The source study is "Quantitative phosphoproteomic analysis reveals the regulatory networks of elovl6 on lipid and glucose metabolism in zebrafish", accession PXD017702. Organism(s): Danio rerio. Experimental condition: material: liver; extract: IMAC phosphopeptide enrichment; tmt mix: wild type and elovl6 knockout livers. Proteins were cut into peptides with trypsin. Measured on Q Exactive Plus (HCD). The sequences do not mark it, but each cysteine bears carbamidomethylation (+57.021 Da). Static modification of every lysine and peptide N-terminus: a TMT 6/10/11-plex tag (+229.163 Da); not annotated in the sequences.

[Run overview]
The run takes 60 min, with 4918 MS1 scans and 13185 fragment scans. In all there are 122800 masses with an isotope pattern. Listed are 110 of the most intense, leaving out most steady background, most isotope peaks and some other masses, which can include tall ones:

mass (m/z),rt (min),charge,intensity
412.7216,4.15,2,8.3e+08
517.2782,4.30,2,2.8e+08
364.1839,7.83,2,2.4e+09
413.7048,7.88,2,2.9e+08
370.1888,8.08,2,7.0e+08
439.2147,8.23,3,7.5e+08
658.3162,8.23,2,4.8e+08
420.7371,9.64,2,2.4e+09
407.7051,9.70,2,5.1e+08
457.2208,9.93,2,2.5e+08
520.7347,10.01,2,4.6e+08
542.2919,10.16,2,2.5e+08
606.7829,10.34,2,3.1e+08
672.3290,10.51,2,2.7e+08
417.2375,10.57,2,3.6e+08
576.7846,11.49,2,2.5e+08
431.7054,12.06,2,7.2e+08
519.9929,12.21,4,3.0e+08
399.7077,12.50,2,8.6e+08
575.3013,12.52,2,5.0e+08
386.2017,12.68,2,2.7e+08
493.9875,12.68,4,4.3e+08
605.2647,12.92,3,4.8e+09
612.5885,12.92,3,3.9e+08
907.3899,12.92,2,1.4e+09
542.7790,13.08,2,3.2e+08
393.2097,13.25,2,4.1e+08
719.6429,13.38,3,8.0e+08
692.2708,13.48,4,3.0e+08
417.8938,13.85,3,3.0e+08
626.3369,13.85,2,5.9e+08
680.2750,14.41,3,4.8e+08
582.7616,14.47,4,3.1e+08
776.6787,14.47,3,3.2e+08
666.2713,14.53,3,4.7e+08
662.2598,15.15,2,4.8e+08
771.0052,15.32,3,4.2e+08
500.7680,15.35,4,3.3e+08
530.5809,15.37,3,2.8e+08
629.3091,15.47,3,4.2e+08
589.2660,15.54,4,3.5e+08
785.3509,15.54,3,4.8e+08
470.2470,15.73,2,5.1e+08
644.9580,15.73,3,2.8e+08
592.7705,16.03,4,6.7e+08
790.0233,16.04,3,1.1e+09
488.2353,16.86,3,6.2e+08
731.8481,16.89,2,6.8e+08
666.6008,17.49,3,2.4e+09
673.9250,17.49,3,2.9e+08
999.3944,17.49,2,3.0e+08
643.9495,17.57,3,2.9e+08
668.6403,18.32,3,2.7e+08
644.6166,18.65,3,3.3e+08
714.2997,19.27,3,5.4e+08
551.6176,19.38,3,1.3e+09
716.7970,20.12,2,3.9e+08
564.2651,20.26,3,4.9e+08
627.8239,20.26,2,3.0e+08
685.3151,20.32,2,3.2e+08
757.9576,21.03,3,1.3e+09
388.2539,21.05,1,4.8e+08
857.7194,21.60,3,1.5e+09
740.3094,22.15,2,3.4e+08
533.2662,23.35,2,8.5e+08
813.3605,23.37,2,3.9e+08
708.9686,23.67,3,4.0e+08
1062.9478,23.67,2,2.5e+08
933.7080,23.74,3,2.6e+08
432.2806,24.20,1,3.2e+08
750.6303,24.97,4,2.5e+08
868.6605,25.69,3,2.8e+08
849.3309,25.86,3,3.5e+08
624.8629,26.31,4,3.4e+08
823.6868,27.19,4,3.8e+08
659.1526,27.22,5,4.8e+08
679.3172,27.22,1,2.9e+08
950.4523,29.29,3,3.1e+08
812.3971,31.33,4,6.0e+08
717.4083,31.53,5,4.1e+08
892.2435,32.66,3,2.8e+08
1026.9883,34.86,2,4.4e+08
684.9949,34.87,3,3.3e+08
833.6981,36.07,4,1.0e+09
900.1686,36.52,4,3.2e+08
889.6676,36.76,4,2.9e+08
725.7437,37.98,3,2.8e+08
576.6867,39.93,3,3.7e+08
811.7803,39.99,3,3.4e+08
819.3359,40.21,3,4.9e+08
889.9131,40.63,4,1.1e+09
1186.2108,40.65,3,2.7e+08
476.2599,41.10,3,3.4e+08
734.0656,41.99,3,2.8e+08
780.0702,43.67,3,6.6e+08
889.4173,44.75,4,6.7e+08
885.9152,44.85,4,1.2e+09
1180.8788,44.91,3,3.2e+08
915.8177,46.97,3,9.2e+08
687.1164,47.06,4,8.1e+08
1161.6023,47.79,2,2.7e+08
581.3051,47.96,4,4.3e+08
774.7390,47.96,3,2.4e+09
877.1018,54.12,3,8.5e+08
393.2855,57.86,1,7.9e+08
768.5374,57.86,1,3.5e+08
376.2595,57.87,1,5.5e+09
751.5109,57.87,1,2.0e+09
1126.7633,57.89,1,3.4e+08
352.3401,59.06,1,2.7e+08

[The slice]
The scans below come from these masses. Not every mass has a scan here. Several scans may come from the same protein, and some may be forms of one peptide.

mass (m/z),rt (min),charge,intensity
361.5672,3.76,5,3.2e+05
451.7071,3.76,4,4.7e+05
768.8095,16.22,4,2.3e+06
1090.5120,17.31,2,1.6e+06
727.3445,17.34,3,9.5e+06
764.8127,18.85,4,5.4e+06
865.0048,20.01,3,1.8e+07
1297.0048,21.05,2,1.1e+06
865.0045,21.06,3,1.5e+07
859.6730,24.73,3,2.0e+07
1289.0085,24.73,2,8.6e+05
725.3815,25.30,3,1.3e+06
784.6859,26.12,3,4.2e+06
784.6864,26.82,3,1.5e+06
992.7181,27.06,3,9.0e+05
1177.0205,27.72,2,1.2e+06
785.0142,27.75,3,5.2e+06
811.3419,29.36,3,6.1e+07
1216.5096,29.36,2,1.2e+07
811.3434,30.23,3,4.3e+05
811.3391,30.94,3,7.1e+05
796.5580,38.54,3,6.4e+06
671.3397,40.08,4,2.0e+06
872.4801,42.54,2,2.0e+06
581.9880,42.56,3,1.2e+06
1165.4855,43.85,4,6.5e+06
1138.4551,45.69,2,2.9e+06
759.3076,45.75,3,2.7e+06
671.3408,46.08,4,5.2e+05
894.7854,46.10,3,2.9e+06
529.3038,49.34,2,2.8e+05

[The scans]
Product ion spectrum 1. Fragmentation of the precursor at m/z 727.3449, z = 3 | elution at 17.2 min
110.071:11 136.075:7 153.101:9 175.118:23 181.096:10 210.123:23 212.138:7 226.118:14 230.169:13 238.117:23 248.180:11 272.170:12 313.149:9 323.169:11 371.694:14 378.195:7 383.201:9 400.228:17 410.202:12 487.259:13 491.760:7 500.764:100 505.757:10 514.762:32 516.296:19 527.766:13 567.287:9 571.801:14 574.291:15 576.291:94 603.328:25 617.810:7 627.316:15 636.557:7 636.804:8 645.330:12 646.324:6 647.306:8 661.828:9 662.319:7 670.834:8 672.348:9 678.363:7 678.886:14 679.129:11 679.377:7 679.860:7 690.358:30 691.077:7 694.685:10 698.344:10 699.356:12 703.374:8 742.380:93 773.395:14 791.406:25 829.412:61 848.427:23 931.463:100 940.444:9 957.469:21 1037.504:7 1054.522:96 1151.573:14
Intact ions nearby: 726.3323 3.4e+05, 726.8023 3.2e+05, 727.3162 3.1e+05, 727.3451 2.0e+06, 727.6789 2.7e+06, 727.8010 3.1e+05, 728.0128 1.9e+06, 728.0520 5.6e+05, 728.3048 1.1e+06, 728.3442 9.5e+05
Peak labels: {"y1": 175.118, "y3": 400.228, "y4": 487.259, "y5": 574.291, "y6": 645.330, "y6²⁺": 323.169, "y7": 742.380, "y7²⁺": 371.694, "y8": 829.412, "y9": 957.469, "y10": 1054.522, "y10²⁺": 527.766, "y11": 1151.573, "y11²⁺": 576.291, "b3": 516.296, "b4": 603.328, "b5": 690.358, "b6": 791.406, "b7": 848.427, "y3-NH3": 383.201, "y6-H2O": 627.316, "y9-NH3": 940.444, "y10-NH3": 1037.504, "y11-H2O²⁺": 567.287, "y12-H3PO4²⁺": 617.810, "y13-H3PO4²⁺": 646.324, "b5-H2O": 672.348, "b6-H2O": 773.395, "b8-H3PO4": 931.463, "precursor-H3PO4³⁺": 694.685, "PQ internal": 226.118, "PQS internal": 313.149, "PPQS internal": 410.202, "intact tag": 230.169}
Peptide call: TNASSTGT[Phospho]PPQSPASSPQR
Confidence in the match: confident, 99%
Protein: Bcl-2-like protein 1 (bcl2l1, Q90Z98)

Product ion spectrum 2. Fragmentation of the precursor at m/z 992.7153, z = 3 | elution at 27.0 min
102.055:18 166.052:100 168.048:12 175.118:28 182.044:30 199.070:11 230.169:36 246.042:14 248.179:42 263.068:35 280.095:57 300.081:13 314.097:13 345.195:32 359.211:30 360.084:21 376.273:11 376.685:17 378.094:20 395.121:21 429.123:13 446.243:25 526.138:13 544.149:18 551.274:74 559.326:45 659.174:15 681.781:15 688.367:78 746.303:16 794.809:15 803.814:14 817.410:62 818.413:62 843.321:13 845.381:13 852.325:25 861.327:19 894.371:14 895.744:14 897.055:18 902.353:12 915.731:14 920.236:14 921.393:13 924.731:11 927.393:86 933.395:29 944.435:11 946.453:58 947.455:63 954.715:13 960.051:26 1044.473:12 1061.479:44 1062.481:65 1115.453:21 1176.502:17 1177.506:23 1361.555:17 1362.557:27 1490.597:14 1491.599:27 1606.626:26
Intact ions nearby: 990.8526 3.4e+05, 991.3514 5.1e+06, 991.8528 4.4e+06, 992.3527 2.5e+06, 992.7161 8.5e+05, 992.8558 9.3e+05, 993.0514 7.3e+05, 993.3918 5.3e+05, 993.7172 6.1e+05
Peak labels: {"y1": 175.118, "y5²⁺": 376.685, "b1": 345.195, "b4": 746.303, "b10": 1362.557, "b10²⁺": 681.781, "y19-H3PO4²⁺": 1115.453, "b3-H3PO4": 551.274, "b5-NH3": 843.321, "precursor-H3PO4³⁺": 960.051, "imm(E)": 102.055, "intact tag": 230.169}
Peptide call: DHS[Phospho]PNAGPYNSMAMCS[Phospho]DEERYR
Confidence in the match: leaning, 65%
Not ruled out: DHS[Phospho]PNAGPYNS[Phospho]MAMCSDEERYR (doubtful, 25%)
Same sequence; the site is what is uncertain.
Protein: Pre-mRNA 3'-end-processing factor FIP1 (fip1l1, Q5XJD3)

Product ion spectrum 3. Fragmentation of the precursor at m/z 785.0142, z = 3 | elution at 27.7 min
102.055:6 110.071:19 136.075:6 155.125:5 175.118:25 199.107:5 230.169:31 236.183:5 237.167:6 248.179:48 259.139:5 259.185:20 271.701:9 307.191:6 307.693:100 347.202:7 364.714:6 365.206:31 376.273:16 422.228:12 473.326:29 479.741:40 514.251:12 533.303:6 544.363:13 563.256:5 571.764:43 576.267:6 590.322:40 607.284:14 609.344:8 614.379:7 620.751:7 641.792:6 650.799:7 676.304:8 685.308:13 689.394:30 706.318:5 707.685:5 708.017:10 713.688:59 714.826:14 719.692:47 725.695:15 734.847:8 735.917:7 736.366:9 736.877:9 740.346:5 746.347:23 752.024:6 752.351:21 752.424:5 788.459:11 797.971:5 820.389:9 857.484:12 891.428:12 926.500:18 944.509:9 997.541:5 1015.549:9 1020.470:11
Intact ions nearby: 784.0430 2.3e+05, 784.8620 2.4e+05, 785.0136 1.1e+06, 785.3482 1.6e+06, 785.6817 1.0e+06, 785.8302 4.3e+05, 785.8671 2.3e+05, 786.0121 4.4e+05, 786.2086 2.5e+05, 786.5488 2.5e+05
Peak labels: {"y1": 175.118, "y5": 533.303, "y6": 590.322, "y7": 689.394, "y8": 788.459, "b3": 614.379, "b3²⁺": 307.693, "b4²⁺": 365.206, "b5²⁺": 422.228, "b6²⁺": 479.741, "y2-NH3": 259.139, "y9-H3PO4": 857.484, "b7-H2O²⁺": 514.251, "b8-H2O²⁺": 571.764, "b9-H2O²⁺": 607.284, "b10-H3PO4²⁺": 650.799, "precursor-H3PO4³⁺": 752.351, "intact tag": 230.169}
Peptide call: RLN[Deamidated]DNDSDAS[Phospho]S[Phospho]VVGGTVTR
Confidence in the match: fairly confident, 85%
Not ruled out: none of these (doubtful, 15%)
Protein: Lamin A (lmna, B3DKC5)

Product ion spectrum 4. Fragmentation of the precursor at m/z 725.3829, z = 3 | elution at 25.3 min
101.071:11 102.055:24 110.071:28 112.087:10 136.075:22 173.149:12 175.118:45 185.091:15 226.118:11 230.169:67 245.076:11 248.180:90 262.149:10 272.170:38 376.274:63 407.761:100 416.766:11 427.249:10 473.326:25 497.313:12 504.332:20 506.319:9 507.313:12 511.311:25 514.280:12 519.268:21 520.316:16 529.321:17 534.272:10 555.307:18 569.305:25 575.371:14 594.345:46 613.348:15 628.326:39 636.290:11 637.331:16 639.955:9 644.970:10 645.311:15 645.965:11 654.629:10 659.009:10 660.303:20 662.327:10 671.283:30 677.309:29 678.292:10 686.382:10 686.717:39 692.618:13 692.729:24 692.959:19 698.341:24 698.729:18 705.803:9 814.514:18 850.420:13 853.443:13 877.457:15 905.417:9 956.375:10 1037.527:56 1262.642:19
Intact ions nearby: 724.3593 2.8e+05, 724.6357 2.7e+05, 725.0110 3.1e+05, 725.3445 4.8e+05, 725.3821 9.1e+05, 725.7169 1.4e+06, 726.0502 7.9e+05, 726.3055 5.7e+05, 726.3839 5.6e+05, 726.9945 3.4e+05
Peak labels: {"y1": 376.274, "y2": 507.313, "y3": 594.345, "y5": 853.443, "y7": 1037.527, "y7²⁺": 519.268, "y9": 1262.642, "b6²⁺": 569.305, "b4-H3PO4": 814.514, "b4-H3PO4²⁺": 407.761, "b6-H3PO4²⁺": 520.316, "imm(Q)": 101.071, "intact tag": 230.169}
Peptide call: KASS[Phospho]PQPSCVSMK
Confidence in the match: fairly confident, 90%
Not ruled out: KAS[Phospho]SPQPSCVSMK (doubtful, 10%)
Same sequence; the site is what is uncertain.
Protein: NACHT, LRR and PYD domains-containing protein 3 isoform X1 (LOC100333840, A0AB32T3Y6)

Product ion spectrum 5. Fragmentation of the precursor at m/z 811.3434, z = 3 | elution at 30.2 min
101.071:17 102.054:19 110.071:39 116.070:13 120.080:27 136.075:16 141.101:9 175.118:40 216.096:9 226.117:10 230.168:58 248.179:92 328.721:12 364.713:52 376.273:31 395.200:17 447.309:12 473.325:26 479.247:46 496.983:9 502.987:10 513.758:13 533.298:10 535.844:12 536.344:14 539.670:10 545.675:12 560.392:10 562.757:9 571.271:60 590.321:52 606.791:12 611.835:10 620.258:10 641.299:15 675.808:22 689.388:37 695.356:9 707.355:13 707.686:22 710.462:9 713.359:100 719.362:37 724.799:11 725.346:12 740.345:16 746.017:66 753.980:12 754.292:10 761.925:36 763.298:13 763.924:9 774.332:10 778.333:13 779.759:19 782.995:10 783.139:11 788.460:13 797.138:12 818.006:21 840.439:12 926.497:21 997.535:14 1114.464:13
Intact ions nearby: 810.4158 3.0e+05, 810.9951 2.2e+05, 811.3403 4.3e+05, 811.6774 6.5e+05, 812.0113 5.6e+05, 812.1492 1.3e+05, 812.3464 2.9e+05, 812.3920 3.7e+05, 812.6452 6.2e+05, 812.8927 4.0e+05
Compared with scan 3, the neutral mass is about 78.99 Da heavier. Shared peaks include that scan's y1, y5, y6, y7 and y8.
Peak labels: {"y1": 175.118, "y5": 533.298, "y6": 590.321, "y7": 689.388, "y8": 788.460, "b4²⁺": 364.713, "b6²⁺": 479.247, "b8²⁺": 620.258, "b7-H3PO4²⁺": 513.758, "b8-H3PO4²⁺": 571.271, "b9-H3PO4²⁺": 606.791, "GGT internal": 216.096, "intact tag": 230.168}
Peptide call: RLNDNDS[Phospho]DAS[Phospho]S[Phospho]VVGGTVTR
Confidence in the match: confident, 99%
Protein: Lamin A (lmna, B3DKC5)

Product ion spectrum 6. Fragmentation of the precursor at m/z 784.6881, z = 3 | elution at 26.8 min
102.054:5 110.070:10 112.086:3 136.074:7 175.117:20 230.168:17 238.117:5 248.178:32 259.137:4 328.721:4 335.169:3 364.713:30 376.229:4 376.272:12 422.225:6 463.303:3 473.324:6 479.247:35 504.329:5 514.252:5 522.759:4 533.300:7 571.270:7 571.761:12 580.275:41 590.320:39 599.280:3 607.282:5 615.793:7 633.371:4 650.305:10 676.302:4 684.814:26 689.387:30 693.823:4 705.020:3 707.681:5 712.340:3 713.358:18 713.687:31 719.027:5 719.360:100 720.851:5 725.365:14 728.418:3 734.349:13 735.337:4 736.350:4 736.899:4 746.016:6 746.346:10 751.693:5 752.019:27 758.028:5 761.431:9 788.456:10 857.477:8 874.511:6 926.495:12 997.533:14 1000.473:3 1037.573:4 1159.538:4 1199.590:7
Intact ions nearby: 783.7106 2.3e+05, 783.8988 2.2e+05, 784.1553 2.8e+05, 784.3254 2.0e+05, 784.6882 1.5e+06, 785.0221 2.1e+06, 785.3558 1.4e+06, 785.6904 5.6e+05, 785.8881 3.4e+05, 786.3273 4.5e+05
Against scan 5, this peptide measures about 79.97 Da lighter. The peaks in common include scan 5's b4²⁺, b6²⁺, y1, y5, y6, y7 and y8. Moved by the same mass, divided by the ion's charge: scan 5's b8²⁺ to 580.275.
Peak labels: {"y1": 175.117, "y5": 533.300, "y6": 590.320, "y7": 689.387, "y8": 788.456, "b4": 728.418, "b4²⁺": 364.713, "b6²⁺": 479.247, "b7²⁺": 522.759, "b8": 1159.538, "b8²⁺": 580.275, "b9²⁺": 615.793, "y2-NH3": 259.137, "y9-H3PO4": 857.477, "b7-NH3²⁺": 514.252, "b8-H2O²⁺": 571.270, "b8-NH3²⁺": 571.761, "b9-NH3²⁺": 607.282, "b10-H3PO4²⁺": 650.305, "precursor-H3PO4³⁺": 752.019, "imm(R-NH3)": 112.086, "intact tag": 230.168}
Peptide call: RLNDNDSDAS[Phospho]S[Phospho]VVGGTVTR
Confidence in the match: confident, 99%
Protein: Lamin A (lmna, B3DKC5)

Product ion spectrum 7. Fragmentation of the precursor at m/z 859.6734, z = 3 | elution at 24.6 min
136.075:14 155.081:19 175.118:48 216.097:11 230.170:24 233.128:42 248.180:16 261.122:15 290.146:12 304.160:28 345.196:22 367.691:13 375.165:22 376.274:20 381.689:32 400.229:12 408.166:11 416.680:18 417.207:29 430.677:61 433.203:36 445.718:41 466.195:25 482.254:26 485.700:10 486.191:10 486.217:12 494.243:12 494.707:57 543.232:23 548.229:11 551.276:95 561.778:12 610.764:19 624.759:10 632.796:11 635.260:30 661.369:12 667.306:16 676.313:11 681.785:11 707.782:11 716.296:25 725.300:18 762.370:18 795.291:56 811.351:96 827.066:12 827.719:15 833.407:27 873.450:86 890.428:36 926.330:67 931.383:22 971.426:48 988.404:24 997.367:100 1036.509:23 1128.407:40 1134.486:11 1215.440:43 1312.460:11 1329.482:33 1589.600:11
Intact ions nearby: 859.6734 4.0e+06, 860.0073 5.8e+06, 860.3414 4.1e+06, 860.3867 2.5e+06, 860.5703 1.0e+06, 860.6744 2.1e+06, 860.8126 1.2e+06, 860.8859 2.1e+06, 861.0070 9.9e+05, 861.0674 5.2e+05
Peak labels: {"y1": 175.118, "y2": 304.160, "y3": 433.203, "y4": 548.229, "y5": 635.260, "y6": 795.291, "y7": 926.330, "y8": 997.367, "y9": 1128.407, "y10": 1215.440, "y11": 1329.482, "y13": 1589.600, "b1": 345.196, "b2": 482.254, "b5²⁺": 430.677, "b6": 931.383, "b6²⁺": 466.195, "b7": 988.404, "b7²⁺": 494.707, "b8²⁺": 543.232, "b9²⁺": 624.759, "b10²⁺": 681.785, "b11²⁺": 725.300, "y11-NH3": 1312.460, "b3-H3PO4": 551.276, "b5-H3PO4": 762.370, "b5-H3PO4²⁺": 381.689, "b6-H3PO4": 833.407, "b6-H3PO4²⁺": 417.207, "b7-H3PO4": 890.428, "b7-H3PO4²⁺": 445.718, "b7-H2O²⁺": 485.700, "b7-NH3²⁺": 486.191, "b8-H3PO4²⁺": 494.243, "b10-H3PO4²⁺": 632.796, "b11-H3PO4²⁺": 676.313, "b11-H2O²⁺": 716.296, "GP internal": 155.081, "PY-CO internal": 233.128, "PY internal": 261.122, "PYN internal": 375.165, "imm(Y)": 136.075, "intact tag": 230.170}
Peptide call: DHS[Phospho]PNAGPYNSMAMCSDEER
Confidence in the match: confident, 99%
Protein: Pre-mRNA 3'-end-processing factor FIP1 (fip1l1, Q5XJD3)

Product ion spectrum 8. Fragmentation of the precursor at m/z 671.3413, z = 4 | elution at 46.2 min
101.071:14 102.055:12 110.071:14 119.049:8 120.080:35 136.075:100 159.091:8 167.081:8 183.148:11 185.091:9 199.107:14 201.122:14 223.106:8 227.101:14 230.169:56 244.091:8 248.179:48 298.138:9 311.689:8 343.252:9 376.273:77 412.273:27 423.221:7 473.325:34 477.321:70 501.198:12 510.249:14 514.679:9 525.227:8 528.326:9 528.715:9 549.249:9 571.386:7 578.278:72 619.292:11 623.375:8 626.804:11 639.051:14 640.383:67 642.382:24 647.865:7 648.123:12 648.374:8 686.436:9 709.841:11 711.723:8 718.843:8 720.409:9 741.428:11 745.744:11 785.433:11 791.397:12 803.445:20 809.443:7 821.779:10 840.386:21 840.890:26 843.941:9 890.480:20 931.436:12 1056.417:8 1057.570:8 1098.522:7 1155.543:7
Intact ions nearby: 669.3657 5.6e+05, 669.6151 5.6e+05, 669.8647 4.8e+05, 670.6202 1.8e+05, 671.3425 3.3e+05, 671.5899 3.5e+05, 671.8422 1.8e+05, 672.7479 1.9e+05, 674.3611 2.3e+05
Peak labels: {"y1": 376.273, "y2": 477.321, "y3": 640.383, "y4": 803.445, "y5": 890.480, "b1": 343.252, "b2": 510.249, "b7": 1098.522, "b8": 1155.543, "b8²⁺": 578.278, "b9²⁺": 626.804, "b11²⁺": 718.843, "b13²⁺": 840.386, "y3-H2O²⁺": 311.689, "y4-H2O": 785.433, "b2-H3PO4": 412.273, "b8-H3PO4": 1057.570, "b11-H2O²⁺": 709.841, "b13-H3PO4²⁺": 791.397, "b15-H2O²⁺": 931.436, "PS-H2O internal": 167.081, "PS internal": 185.091, "LS internal": 201.122, "QD internal": 244.091, "PPSQD internal": 525.227, "imm(Q)": 101.071, "imm(H)": 110.071, "imm(Y)": 136.075, "imm(W)": 159.091, "intact tag": 230.169, "b13²⁺ M+1": 840.890}
Peptide call: IS[Phospho]PPHWAGPPSQDLSYYTK
Confidence in the match: confident, 99%
Protein: Pre-mRNA 3'-end-processing factor FIP1 (fip1l1, Q5XJD3)

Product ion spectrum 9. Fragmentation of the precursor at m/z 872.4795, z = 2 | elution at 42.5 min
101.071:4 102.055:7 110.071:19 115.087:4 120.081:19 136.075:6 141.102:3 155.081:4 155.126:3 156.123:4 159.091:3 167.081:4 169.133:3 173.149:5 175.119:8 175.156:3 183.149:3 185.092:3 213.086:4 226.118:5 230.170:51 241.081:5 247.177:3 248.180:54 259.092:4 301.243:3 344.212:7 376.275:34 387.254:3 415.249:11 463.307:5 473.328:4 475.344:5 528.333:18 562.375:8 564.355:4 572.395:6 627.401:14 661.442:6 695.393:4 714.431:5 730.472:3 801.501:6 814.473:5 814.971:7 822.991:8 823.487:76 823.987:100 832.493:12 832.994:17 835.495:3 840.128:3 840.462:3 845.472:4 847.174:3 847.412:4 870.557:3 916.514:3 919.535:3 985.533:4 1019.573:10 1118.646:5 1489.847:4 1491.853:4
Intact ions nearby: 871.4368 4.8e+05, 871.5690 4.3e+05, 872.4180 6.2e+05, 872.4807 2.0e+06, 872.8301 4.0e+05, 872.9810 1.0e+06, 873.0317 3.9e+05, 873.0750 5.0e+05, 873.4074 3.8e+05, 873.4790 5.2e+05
Peak labels: {"y1": 376.275, "y2": 475.344, "y3": 562.375, "y4": 661.442, "b1": 344.212, "b2": 415.249, "b3": 528.333, "b4": 627.401, "b5": 714.431, "b6": 845.472, "b7": 916.514, "y6-H3PO4": 801.501, "y8-H3PO4": 1019.573, "y9-H3PO4": 1118.646, "b8-H3PO4": 985.533, "a2": 387.254, "precursor-H3PO4²⁺": 823.487, "intact tag": 230.170, "precursor-H3PO4²⁺ M+1": 823.987}
Peptide call: NALVSMAS[Phospho]VSVK
Confidence in the match: confident, 99%
Protein: Dedicator of cytokinesis 8 (dock8, F1QJ79)

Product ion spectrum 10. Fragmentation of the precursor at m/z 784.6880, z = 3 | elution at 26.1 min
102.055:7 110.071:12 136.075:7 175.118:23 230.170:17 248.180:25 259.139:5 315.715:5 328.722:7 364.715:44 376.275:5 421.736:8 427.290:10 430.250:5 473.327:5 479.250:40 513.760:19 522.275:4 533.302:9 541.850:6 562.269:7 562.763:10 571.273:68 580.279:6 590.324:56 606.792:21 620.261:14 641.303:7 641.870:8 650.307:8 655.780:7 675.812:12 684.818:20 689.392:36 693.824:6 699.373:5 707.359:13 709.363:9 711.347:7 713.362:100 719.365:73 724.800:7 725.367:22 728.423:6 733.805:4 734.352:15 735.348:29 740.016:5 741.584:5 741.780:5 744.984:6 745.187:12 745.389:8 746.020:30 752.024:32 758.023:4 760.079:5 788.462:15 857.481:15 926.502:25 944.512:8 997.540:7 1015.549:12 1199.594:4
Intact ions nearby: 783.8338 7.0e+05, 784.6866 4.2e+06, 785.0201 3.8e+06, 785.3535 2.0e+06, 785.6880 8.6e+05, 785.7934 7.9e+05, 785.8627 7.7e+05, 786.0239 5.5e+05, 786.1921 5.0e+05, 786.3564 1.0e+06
The same precursor as scan 6. A modification may sit on another residue here, which would move the fragments between the two sites. Shared peaks include scan 6's b4, b4²⁺, b6²⁺, y1, y5, y6, y7 and y8.
Peak labels: {"y1": 175.118, "y5": 533.302, "y6": 590.324, "y7": 689.392, "y8": 788.462, "b4": 728.423, "b4²⁺": 364.715, "b5²⁺": 421.736, "b6²⁺": 479.250, "b8²⁺": 620.261, "b9²⁺": 655.780, "y2-NH3": 259.139, "y9-H3PO4": 857.481, "y10-H3PO4": 944.512, "y11-H3PO4": 1015.549, "b7-H3PO4²⁺": 513.760, "b8-H3PO4²⁺": 571.273, "b9-H3PO4²⁺": 606.792, "b10-H3PO4²⁺": 650.307, "b11-H3PO4²⁺": 733.805, "precursor-H3PO4³⁺": 752.024, "intact tag": 230.170}
Peptide call: RLNDNDS[Phospho]DASS[Phospho]VVGGTVTR
Confidence in the match: confident, 98%
Protein: Lamin A (lmna, B3DKC5)

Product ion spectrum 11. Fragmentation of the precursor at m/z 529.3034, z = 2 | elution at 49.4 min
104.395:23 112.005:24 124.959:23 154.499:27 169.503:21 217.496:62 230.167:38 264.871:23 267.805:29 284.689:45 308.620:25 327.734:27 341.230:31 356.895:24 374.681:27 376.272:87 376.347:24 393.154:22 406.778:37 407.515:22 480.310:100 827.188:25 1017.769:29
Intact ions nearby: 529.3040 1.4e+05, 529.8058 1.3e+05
Peak labels: no ion series assigned
Peptide call: no peptide assigned

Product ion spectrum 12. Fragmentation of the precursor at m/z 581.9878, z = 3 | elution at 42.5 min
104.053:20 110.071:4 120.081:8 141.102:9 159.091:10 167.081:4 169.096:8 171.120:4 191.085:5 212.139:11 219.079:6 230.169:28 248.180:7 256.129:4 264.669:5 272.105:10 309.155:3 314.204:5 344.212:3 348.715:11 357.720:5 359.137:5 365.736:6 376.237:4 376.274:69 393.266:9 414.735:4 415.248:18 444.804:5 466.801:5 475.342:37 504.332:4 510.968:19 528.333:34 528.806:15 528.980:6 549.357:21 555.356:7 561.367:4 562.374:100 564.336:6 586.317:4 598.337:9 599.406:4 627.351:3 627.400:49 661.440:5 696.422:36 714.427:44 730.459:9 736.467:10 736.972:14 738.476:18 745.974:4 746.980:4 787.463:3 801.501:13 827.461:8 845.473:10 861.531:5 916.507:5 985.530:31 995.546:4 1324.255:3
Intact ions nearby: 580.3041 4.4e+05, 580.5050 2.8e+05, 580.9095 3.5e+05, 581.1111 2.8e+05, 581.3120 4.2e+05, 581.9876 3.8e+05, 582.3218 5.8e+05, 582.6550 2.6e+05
Same neutral mass as scan 9, at another charge and at about the same time. Shared peaks include scan 9's b4, b5, b6, b7, y1, y2, y3 and y4.
Peak labels: {"y1": 376.274, "y2": 475.342, "y3": 562.374, "y4": 661.440, "b1": 344.212, "b2": 415.248, "b3": 528.333, "b4": 627.400, "b5": 714.427, "b6": 845.473, "b7": 916.507, "y5-H3PO4": 730.459, "y5-H3PO4²⁺": 365.736, "y6-H3PO4": 801.501, "b5-H2O": 696.422, "b6-H2O": 827.461, "b8-H3PO4": 985.530, "a4": 599.406, "SM-CO internal": 191.085, "SM internal": 219.079, "imm(M)": 104.053, "intact tag": 230.169}
Peptide call: NALVSMAS[Phospho]VSVK
Confidence in the match: confident, 99%
Protein: Dedicator of cytokinesis 8 (dock8, F1QJ79)

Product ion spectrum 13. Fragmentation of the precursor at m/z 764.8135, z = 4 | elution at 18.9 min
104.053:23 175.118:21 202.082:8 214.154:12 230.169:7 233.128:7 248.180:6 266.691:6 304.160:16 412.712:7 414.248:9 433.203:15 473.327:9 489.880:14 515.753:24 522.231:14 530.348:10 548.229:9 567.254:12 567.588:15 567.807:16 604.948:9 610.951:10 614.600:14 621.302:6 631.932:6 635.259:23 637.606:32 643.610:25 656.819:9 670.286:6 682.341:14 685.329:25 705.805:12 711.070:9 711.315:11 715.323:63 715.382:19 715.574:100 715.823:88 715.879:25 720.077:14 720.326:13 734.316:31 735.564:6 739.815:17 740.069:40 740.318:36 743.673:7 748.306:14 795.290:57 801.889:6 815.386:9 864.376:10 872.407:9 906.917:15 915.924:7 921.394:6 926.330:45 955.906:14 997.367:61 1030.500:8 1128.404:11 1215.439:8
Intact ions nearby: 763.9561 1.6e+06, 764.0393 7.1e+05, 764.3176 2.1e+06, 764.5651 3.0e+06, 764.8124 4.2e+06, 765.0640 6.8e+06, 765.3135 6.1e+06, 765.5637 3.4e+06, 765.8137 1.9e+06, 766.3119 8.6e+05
Compared with scan 7, the neutral mass is about 479.23 Da heavier. The peaks in common include that scan's y3, y4, y5, y6, y7, y8, y9 and y10. Shifted by that mass, divided by the ion's charge: that scan's b5²⁺ to 670.286 (b9²⁺ here), b6²⁺ to 705.805 (b10²⁺ here), b7²⁺ to 734.316 (b11²⁺ here), b9²⁺ to 864.376 (b13²⁺ here), b10²⁺ to 921.394 (b14²⁺ here).
Peak labels: {"y1": 175.118, "y2": 304.160, "y3": 433.203, "y4": 548.229, "y5": 635.259, "y6": 795.290, "y7": 926.330, "y8": 997.367, "y9": 1128.404, "y10": 1215.439, "b5²⁺": 412.712, "b9²⁺": 670.286, "b10²⁺": 705.805, "b11²⁺": 734.316, "b11³⁺": 489.880, "b12³⁺": 522.231, "b13²⁺": 864.376, "b14²⁺": 921.394, "b14³⁺": 614.600, "b15³⁺": 643.610, "b7-H3PO4": 1030.500, "b7-H3PO4²⁺": 515.753, "b9-H3PO4²⁺": 621.302, "b10-H3PO4²⁺": 656.819, "b11-H3PO4²⁺": 685.329, "b13-H3PO4²⁺": 815.386, "b14-H3PO4²⁺": 872.407, "b15-H3PO4²⁺": 915.924, "b15-H2O²⁺": 955.906, "precursor-H3PO4⁴⁺": 740.318, "NS internal": 202.082, "imm(M)": 104.053, "intact tag": 230.169}
Peptide call: GHERDHS[Phospho]PNAGPYNSMAMCSDEER
Confidence in the match: confident, 99%
Protein: Pre-mRNA 3'-end-processing factor FIP1 (fip1l1, Q5XJD3)

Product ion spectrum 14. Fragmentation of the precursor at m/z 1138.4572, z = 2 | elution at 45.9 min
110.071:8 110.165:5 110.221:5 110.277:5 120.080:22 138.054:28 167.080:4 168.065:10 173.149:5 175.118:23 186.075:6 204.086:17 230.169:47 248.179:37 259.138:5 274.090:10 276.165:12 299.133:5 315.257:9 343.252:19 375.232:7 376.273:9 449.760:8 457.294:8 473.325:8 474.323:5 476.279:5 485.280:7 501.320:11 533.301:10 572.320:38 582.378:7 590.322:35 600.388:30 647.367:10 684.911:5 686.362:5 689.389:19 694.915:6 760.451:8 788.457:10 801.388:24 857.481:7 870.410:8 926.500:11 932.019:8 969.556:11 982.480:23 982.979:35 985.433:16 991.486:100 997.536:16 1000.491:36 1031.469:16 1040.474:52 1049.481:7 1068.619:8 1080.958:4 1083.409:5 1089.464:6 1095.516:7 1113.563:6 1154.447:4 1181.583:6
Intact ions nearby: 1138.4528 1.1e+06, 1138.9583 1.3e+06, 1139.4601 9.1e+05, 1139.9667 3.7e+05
Compared with scan 10, the neutral mass is about 76.14 Da lighter. Recurring here: scan 10's y1, y5, y6, y7 and y8.
Peak labels: {"y1": 175.118, "y2": 276.165, "y3": 375.232, "y4": 476.279, "y5": 533.301, "y6": 590.322, "y7": 689.389, "y8": 788.457, "b1": 343.252, "b2": 457.294, "b3": 572.320, "b4": 686.362, "b5": 801.388, "b7": 1083.409, "b8": 1154.447, "y2-NH3": 259.138, "y9-H3PO4": 857.481, "y11-H3PO4": 1095.516, "b6-H3PO4": 870.410, "b7-H3PO4": 985.433, "a1": 315.257, "precursor-H3PO4²⁺": 1089.464, "intact tag": 230.169}
Peptide call: LNDNDS[Phospho]DAS[Phospho]S[Phospho]VVGGTVTR
Confidence in the match: confident, 99%
Protein: Lamin A (lmna, B3DKC5)

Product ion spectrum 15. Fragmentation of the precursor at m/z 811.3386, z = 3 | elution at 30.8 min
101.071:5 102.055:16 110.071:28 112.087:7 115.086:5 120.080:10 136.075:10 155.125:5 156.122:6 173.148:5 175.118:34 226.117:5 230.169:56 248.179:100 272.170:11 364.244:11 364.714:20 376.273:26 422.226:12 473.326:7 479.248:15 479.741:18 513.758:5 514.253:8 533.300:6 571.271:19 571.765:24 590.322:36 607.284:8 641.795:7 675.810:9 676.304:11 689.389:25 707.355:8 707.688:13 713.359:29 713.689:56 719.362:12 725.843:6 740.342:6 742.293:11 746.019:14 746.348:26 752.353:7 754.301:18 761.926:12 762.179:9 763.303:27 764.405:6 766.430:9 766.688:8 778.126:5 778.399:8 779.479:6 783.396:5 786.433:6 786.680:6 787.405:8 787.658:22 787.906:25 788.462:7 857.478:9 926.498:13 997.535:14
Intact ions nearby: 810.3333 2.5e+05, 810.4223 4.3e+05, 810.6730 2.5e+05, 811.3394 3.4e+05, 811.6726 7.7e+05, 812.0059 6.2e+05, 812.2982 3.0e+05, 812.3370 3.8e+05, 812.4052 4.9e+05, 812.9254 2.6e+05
The same precursor as scan 5. Shared peaks include scan 5's b4²⁺, b6²⁺, y1, y5, y6, y7 and y8.
Peak labels: {"y1": 175.118, "y5": 533.300, "y6": 590.322, "y7": 689.389, "y8": 788.462, "b4²⁺": 364.714, "b6²⁺": 479.248, "y9-H3PO4": 857.478, "b7-H3PO4²⁺": 513.758, "b8-H3PO4²⁺": 571.271, "imm(R-NH3)": 112.087, "intact tag": 230.169}
Peptide call: RLNDNDS[Phospho]DAS[Phospho]S[Phospho]VVGGTVTR
Confidence in the match: confident, 98%
Protein: Lamin A (lmna, B3DKC5)

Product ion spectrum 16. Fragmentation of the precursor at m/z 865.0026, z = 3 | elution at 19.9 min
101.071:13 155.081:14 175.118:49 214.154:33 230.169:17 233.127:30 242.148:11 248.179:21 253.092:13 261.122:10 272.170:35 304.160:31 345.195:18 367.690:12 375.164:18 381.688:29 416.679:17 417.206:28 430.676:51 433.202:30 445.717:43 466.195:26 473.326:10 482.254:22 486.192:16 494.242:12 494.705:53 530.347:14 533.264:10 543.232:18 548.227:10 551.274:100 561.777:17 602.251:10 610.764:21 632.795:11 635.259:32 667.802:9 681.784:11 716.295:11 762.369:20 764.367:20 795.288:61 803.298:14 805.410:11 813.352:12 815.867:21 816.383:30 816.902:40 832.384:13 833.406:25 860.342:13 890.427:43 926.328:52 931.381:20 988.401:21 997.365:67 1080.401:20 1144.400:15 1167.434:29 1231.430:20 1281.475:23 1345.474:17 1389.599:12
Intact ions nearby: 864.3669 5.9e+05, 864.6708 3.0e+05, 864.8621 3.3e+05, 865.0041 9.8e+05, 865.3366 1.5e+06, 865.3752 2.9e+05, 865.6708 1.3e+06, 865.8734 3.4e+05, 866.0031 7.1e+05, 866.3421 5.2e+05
Relative to scan 7, this peptide measures about 15.99 Da heavier. The peaks in common include scan 7's y1, y2, y3, y4, y5, y6, y7 and y8. Shifted by that mass: scan 7's y9 to 1144.400, y10 to 1231.430, y11 to 1345.474.
Peak labels: {"y1": 175.118, "y2": 304.160, "y3": 433.202, "y4": 548.227, "y5": 635.259, "y6": 795.288, "y7": 926.328, "y8": 997.365, "y9": 1144.400, "y10": 1231.430, "y11": 1345.474, "y13²⁺": 803.298, "b1": 345.195, "b2": 482.254, "b5": 860.342, "b5²⁺": 430.676, "b6": 931.381, "b6²⁺": 466.195, "b7": 988.401, "b7²⁺": 494.705, "b8²⁺": 543.232, "b10²⁺": 681.784, "y9-CH4SO": 1080.401, "y10-CH4SO": 1167.434, "y11-CH4SO": 1281.475, "b3-H3PO4": 551.274, "b5-H3PO4": 762.369, "b5-H3PO4²⁺": 381.688, "b6-H3PO4": 833.406, "b6-H3PO4²⁺": 417.206, "b7-H3PO4": 890.427, "b7-H3PO4²⁺": 445.717, "b7-NH3²⁺": 486.192, "b8-H3PO4²⁺": 494.242, "b10-H3PO4²⁺": 632.795, "b11-H2O²⁺": 716.295, "GP internal": 155.081, "PY-CO internal": 233.127, "PY internal": 261.122, "PYN internal": 375.164, "intact tag": 230.169}
Peptide call: DHS[Phospho]PNAGPYNSM[Oxidation]AMCSDEER
Confidence in the match: confident, 99%
Protein: Pre-mRNA 3'-end-processing factor FIP1 (fip1l1, Q5XJD3)

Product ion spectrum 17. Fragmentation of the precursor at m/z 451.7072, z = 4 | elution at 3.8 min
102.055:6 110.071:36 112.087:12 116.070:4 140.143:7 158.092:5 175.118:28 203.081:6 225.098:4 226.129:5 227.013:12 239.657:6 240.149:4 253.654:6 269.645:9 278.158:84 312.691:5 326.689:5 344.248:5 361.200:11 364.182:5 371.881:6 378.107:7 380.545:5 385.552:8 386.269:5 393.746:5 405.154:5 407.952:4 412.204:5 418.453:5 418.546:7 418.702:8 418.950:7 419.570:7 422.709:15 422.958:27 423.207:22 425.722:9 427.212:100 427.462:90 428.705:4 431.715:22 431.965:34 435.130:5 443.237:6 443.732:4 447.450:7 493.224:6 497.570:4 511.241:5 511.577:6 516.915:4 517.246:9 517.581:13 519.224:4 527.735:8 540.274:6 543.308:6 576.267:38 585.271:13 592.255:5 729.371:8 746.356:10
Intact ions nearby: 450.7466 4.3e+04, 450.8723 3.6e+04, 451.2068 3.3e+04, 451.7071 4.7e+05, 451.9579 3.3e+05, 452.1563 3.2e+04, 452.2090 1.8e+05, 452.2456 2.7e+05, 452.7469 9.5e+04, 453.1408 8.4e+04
Peak labels: {"y1": 175.118, "y4²⁺": 278.158, "y6²⁺": 364.182, "y7²⁺": 428.705, "y8²⁺": 493.224, "b1": 386.269, "b3²⁺": 326.689, "y1-NH3": 158.092, "y3-NH3²⁺": 226.129, "y4-NH3²⁺": 269.645, "y9-H3PO4²⁺": 527.735, "y10-H3PO4²⁺": 592.255, "b2-NH3²⁺": 253.654, "b4-H3PO4²⁺": 361.200, "b5-H3PO4²⁺": 425.722, "b8-H3PO4²⁺": 576.267, "precursor-H3PO4⁴⁺": 427.212, "precursor-NH3⁴⁺": 447.450, "SH internal": 225.098, "imm(E)": 102.055, "imm(H)": 110.071, "imm(R-NH3)": 112.087, "precursor-H3PO4⁴⁺ M+1": 427.462}
Peptide call: RHES[Phospho]EEGDSHRR
Confidence in the match: confident, 99%
Protein: Pre-mRNA 3'-end-processing factor FIP1 (fip1l1, Q5XJD3)

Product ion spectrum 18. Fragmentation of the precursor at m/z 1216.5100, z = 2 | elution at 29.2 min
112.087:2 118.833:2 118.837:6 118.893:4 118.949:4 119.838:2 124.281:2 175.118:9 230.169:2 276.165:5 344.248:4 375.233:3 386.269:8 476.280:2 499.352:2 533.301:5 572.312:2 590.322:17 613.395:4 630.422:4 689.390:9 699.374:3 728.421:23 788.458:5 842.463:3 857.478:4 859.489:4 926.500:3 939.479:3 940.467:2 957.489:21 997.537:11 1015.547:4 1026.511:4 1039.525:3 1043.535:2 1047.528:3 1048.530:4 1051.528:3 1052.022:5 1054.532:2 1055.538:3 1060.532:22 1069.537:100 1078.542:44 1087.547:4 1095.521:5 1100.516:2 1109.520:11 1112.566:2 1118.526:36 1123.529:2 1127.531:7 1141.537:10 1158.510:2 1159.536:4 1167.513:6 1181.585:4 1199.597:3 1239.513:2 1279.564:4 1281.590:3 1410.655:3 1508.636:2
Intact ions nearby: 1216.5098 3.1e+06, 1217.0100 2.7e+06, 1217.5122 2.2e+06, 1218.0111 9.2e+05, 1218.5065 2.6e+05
The same neutral mass as scan 5, at another charge. The peaks in common include that scan's y1, y5, y6, y7 and y8.
Peak labels: {"y1": 175.118, "y2": 276.165, "y3": 375.233, "y4": 476.280, "y5": 533.301, "y6": 590.322, "y7": 689.390, "y8": 788.458, "b1": 386.269, "b2": 499.352, "b3": 613.395, "b4": 728.421, "b5": 842.463, "b6": 957.489, "b8": 1239.513, "y6-H2O": 572.312, "y9-H3PO4": 857.478, "y11-H3PO4": 1095.521, "b6-H2O": 939.479, "b6-NH3": 940.467, "b7-H3PO4": 1026.511, "b8-H3PO4": 1141.537, "precursor-H3PO4²⁺": 1167.513, "imm(R-NH3)": 112.087, "intact tag": 230.169}
Peptide call: RLNDNDS[Phospho]DAS[Phospho]S[Phospho]VVGGTVTR
Confidence in the match: confident, 99%
Protein: Lamin A (lmna, B3DKC5)

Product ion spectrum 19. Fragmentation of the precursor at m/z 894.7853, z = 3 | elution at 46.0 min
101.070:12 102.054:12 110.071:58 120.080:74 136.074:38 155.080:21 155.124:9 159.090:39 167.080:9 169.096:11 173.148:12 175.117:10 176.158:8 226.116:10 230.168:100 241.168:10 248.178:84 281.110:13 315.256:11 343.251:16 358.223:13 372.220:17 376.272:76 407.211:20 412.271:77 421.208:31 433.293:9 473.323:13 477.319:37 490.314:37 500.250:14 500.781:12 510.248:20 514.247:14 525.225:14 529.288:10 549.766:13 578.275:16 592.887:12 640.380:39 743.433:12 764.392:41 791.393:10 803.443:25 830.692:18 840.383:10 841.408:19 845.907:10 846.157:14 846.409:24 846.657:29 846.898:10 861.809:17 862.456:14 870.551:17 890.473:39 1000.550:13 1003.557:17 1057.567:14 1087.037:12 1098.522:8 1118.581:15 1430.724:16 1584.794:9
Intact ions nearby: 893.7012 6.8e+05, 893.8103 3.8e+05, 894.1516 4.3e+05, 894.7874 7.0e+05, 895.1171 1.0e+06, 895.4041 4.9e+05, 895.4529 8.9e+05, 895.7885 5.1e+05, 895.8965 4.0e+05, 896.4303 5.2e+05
Same neutral mass as scan 8, in a different charge state and at about the same time. Recurring here: scan 8's b7, b8²⁺, b13²⁺, y1, y2, y3, y4 and y5.
Peak labels: {"y1": 376.272, "y2": 477.319, "y3": 640.380, "y4": 803.443, "y5": 890.473, "y6": 1003.557, "y7": 1118.581, "y10": 1430.724, "y11²⁺": 764.392, "y12": 1584.794, "y17²⁺": 1087.037, "b1": 343.251, "b2": 510.248, "b5": 841.408, "b5²⁺": 421.208, "b6²⁺": 514.247, "b7": 1098.522, "b7²⁺": 549.766, "b8²⁺": 578.275, "b13²⁺": 840.383, "b2-H3PO4": 412.271, "b5-H3PO4": 743.433, "b5-H3PO4²⁺": 372.220, "b7-H3PO4": 1000.550, "b7-H3PO4²⁺": 500.781, "b8-H3PO4": 1057.567, "b8-H3PO4²⁺": 529.288, "b13-H3PO4²⁺": 791.393, "a1": 315.256, "GP internal": 155.080, "AGP internal": 226.116, "PPSQD internal": 525.225, "imm(Q)": 101.070, "imm(H)": 110.071, "imm(Y)": 136.074, "imm(W)": 159.090, "intact tag": 230.168}
Peptide call: IS[Phospho]PPHWAGPPSQDLSYYTK
Confidence in the match: confident, 99%
Protein: Pre-mRNA 3'-end-processing factor FIP1 (fip1l1, Q5XJD3)

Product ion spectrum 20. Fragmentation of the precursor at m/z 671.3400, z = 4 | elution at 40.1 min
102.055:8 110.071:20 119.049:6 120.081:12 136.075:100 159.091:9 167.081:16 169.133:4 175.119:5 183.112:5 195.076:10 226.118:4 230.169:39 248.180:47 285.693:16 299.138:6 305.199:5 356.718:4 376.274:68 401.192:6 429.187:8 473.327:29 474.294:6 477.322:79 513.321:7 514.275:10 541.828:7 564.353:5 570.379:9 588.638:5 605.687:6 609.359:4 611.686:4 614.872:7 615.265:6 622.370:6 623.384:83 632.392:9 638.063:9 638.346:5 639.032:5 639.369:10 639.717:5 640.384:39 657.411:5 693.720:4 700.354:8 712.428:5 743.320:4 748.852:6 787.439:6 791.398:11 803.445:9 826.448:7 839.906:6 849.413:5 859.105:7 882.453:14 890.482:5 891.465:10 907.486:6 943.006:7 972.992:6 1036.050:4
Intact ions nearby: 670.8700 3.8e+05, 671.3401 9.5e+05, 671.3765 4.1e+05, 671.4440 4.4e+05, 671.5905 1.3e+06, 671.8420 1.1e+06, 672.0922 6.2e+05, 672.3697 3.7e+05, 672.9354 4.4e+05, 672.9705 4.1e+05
Same neutral mass as scan 19, at another charge, but 6 min earlier. Shared peaks include that scan's y1, y2, y3, y4 and y5.
Peak labels: {"y1": 376.274, "y2": 477.322, "y3": 640.384, "y4": 803.445, "y5": 890.482, "y3-H2O": 622.370, "b13-H3PO4²⁺": 791.398, "b15-H3PO4²⁺": 891.465, "b16-H3PO4²⁺": 972.992, "AGP internal": 226.118, "imm(H)": 110.071, "imm(Y)": 136.075, "imm(W)": 159.091, "intact tag": 230.169}
Peptide call: IS[Phospho]PPHWAGPPSQDLSYYTK
Confidence in the match: leaning, 80%
Not ruled out: ISPPHWAGPPS[Phospho]QDLSYYTK (doubtful, 10%)
Same sequence; the site is what is uncertain.
Protein: Pre-mRNA 3'-end-processing factor FIP1 (fip1l1, Q5XJD3)

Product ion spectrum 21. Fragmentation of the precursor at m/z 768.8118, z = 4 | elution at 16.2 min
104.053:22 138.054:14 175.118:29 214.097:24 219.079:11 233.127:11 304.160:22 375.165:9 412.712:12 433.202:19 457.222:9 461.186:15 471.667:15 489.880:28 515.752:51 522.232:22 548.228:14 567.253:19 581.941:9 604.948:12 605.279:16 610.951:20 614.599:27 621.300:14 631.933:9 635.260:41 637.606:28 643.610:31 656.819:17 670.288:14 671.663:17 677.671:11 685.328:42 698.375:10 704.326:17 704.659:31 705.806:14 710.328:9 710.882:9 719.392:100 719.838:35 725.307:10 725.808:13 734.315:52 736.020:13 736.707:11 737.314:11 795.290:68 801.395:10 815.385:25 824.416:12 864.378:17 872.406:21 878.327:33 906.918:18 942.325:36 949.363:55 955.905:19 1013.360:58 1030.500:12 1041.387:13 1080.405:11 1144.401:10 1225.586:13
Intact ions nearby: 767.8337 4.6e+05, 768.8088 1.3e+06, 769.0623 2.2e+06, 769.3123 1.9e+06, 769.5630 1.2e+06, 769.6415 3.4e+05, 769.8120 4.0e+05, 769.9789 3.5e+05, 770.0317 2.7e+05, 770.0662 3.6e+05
Relative to scan 13, the neutral mass is about 15.99 Da heavier. Recurring here: that scan's b14³⁺, b15³⁺, y1, y2, y3, y4, y5 and y6. Shifted by that mass: that scan's y7 to 942.325, y8 to 1013.360, y9 to 1144.401.
Peak labels: {"y1": 175.118, "y2": 304.160, "y3": 433.202, "y4": 548.228, "y5": 635.260, "y6": 795.290, "y7": 942.325, "y7²⁺": 471.667, "y8": 1013.360, "y9": 1144.401, "b5": 824.416, "b5²⁺": 412.712, "b9²⁺": 670.288, "b10²⁺": 705.806, "b11²⁺": 734.315, "b11³⁺": 489.880, "b12³⁺": 522.232, "b13²⁺": 864.378, "b14³⁺": 614.599, "b15³⁺": 643.610, "y7-CH4SO": 878.327, "y8-CH4SO": 949.363, "y9-CH4SO": 1080.405, "b7-H3PO4": 1030.500, "b7-H3PO4²⁺": 515.752, "b9-H3PO4²⁺": 621.300, "b10-H3PO4²⁺": 656.819, "b11-H3PO4²⁺": 685.328, "b11-H2O²⁺": 725.307, "b11-NH3²⁺": 725.808, "b13-H3PO4²⁺": 815.385, "b14-H3PO4²⁺": 872.406, "b15-H2O²⁺": 955.905, "SM internal": 219.079, "PYN internal": 375.165, "imm(M)": 104.053}
Peptide call: GHERDHS[Phospho]PNAGPYNSMAM[Oxidation]CSDEER
Confidence in the match: confident, 99%
Protein: Pre-mRNA 3'-end-processing factor FIP1 (fip1l1, Q5XJD3)

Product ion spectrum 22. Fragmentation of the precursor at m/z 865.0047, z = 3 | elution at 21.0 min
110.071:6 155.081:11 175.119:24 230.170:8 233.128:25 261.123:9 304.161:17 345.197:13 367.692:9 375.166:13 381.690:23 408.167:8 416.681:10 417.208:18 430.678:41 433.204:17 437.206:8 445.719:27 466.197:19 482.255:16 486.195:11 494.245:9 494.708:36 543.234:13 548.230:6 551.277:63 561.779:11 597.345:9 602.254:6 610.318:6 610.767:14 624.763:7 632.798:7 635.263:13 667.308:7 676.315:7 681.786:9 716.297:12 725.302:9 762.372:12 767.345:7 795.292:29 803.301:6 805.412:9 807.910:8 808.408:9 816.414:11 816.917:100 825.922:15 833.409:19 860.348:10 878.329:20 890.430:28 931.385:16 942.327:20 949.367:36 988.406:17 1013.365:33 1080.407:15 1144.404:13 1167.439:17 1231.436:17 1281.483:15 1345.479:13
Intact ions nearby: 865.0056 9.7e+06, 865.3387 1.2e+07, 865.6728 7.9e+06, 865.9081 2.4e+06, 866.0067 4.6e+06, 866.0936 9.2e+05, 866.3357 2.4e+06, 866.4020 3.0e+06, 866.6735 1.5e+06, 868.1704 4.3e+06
Same precursor as scan 16. A modification may sit on another residue here, which would move the fragments between the two sites. Recurring here: scan 16's y3, y4, y5, y6, y9, y10, y11 and y13²⁺.
Peak labels: {"y1": 175.119, "y2": 304.161, "y3": 433.204, "y4": 548.230, "y5": 635.263, "y6": 795.292, "y7": 942.327, "y8": 1013.365, "y9": 1144.404, "y10": 1231.436, "y11": 1345.479, "y13²⁺": 803.301, "b1": 345.197, "b2": 482.255, "b5": 860.348, "b5²⁺": 430.678, "b6": 931.385, "b6²⁺": 466.197, "b7": 988.406, "b7²⁺": 494.708, "b8²⁺": 543.234, "b9²⁺": 624.763, "b10²⁺": 681.786, "b11²⁺": 725.302, "y7-CH4SO": 878.329, "y8-CH4SO": 949.367, "y9-CH4SO": 1080.407, "y10-CH4SO": 1167.439, "y11-CH4SO": 1281.483, "b3-H3PO4": 551.277, "b5-H3PO4": 762.372, "b5-H3PO4²⁺": 381.690, "b6-H3PO4": 833.409, "b6-H3PO4²⁺": 417.208, "b7-H3PO4": 890.430, "b7-H3PO4²⁺": 445.719, "b7-NH3²⁺": 486.195, "b8-H3PO4²⁺": 494.245, "b10-H3PO4²⁺": 632.798, "b11-H3PO4²⁺": 676.315, "b11-H2O²⁺": 716.297, "GP internal": 155.081, "PY-CO internal": 233.128, "PY internal": 261.123, "PYN internal": 375.166, "imm(H)": 110.071, "intact tag": 230.170}
Peptide call: DHS[Phospho]PNAGPYNSMAM[Oxidation]CSDEER
Confidence in the match: confident, 99%
Protein: Pre-mRNA 3'-end-processing factor FIP1 (fip1l1, Q5XJD3)

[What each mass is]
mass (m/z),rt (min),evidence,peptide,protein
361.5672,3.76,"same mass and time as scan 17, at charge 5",RHES[Phospho]EEGDSHRR,fip1l1
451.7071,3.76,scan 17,RHES[Phospho]EEGDSHRR,fip1l1
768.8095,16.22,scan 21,GHERDHS[Phospho]PNAGPYNSMAM[Oxidation]CSDEER,fip1l1
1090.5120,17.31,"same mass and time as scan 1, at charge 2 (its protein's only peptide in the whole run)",TNASSTGT[Phospho]PPQSPASSPQR,bcl2l1 (rests on one peptide)
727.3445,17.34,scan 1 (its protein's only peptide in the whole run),TNASSTGT[Phospho]PPQSPASSPQR,bcl2l1 (rests on one peptide)
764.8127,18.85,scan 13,GHERDHS[Phospho]PNAGPYNSMAMCSDEER,fip1l1
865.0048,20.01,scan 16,DHS[Phospho]PNAGPYNSM[Oxidation]AMCSDEER,fip1l1
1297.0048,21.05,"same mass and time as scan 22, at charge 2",DHS[Phospho]PNAGPYNSMAM[Oxidation]CSDEER,fip1l1
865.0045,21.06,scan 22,DHS[Phospho]PNAGPYNSMAM[Oxidation]CSDEER,fip1l1
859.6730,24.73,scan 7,DHS[Phospho]PNAGPYNSMAMCSDEER,fip1l1
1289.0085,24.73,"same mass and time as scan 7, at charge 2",DHS[Phospho]PNAGPYNSMAMCSDEER,fip1l1
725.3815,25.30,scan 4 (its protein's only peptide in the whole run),KASS[Phospho]PQPSCVSMK (site uncertain),"NACHT, LRR and PYD domains-containing protein 3 isoform X1 (A0AB32T3Y6) (rests on one peptide)"
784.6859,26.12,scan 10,RLNDNDS[Phospho]DASS[Phospho]VVGGTVTR,lmna
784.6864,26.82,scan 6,RLNDNDSDAS[Phospho]S[Phospho]VVGGTVTR,lmna
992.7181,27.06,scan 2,DHS[Phospho]PNAGPYNSMAMCS[Phospho]DEERYR (site uncertain),fip1l1
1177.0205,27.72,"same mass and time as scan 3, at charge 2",RLN[Deamidated]DNDSDAS[Phospho]S[Phospho]VVGGTVTR,lmna
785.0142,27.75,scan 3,RLN[Deamidated]DNDSDAS[Phospho]S[Phospho]VVGGTVTR,lmna
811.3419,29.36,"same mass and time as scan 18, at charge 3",RLNDNDS[Phospho]DAS[Phospho]S[Phospho]VVGGTVTR,lmna
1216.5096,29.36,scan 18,RLNDNDS[Phospho]DAS[Phospho]S[Phospho]VVGGTVTR,lmna
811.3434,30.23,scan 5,RLNDNDS[Phospho]DAS[Phospho]S[Phospho]VVGGTVTR,lmna
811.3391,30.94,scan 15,RLNDNDS[Phospho]DAS[Phospho]S[Phospho]VVGGTVTR,lmna
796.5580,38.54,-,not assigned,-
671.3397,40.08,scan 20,IS[Phospho]PPHWAGPPSQDLSYYTK (site uncertain),fip1l1
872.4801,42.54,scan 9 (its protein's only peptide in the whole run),NALVSMAS[Phospho]VSVK,dock8 (rests on one peptide)
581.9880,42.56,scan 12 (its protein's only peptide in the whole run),NALVSMAS[Phospho]VSVK,dock8 (rests on one peptide)
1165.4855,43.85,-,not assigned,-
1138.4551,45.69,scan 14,LNDNDS[Phospho]DAS[Phospho]S[Phospho]VVGGTVTR,lmna
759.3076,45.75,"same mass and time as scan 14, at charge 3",LNDNDS[Phospho]DAS[Phospho]S[Phospho]VVGGTVTR,lmna
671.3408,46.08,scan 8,IS[Phospho]PPHWAGPPSQDLSYYTK,fip1l1
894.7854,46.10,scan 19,IS[Phospho]PPHWAGPPSQDLSYYTK,fip1l1
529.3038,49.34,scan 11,not assigned,-

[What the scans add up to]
- Scans 2, 7, 8, 13, 16, 17, 19, 20, 21 and 22: 5 peptides of Pre-mRNA 3'-end-processing factor FIP1 (fip1l1, Q5XJD3). These scans cover residues 261-279, 456-481 and 529-540 of its 570 residues.
- Scans 3, 5, 6, 10, 14, 15 and 18: 2 peptides of Lamin A (lmna, B3DKC5). These scans cover residues 427-445 of its 659 residues.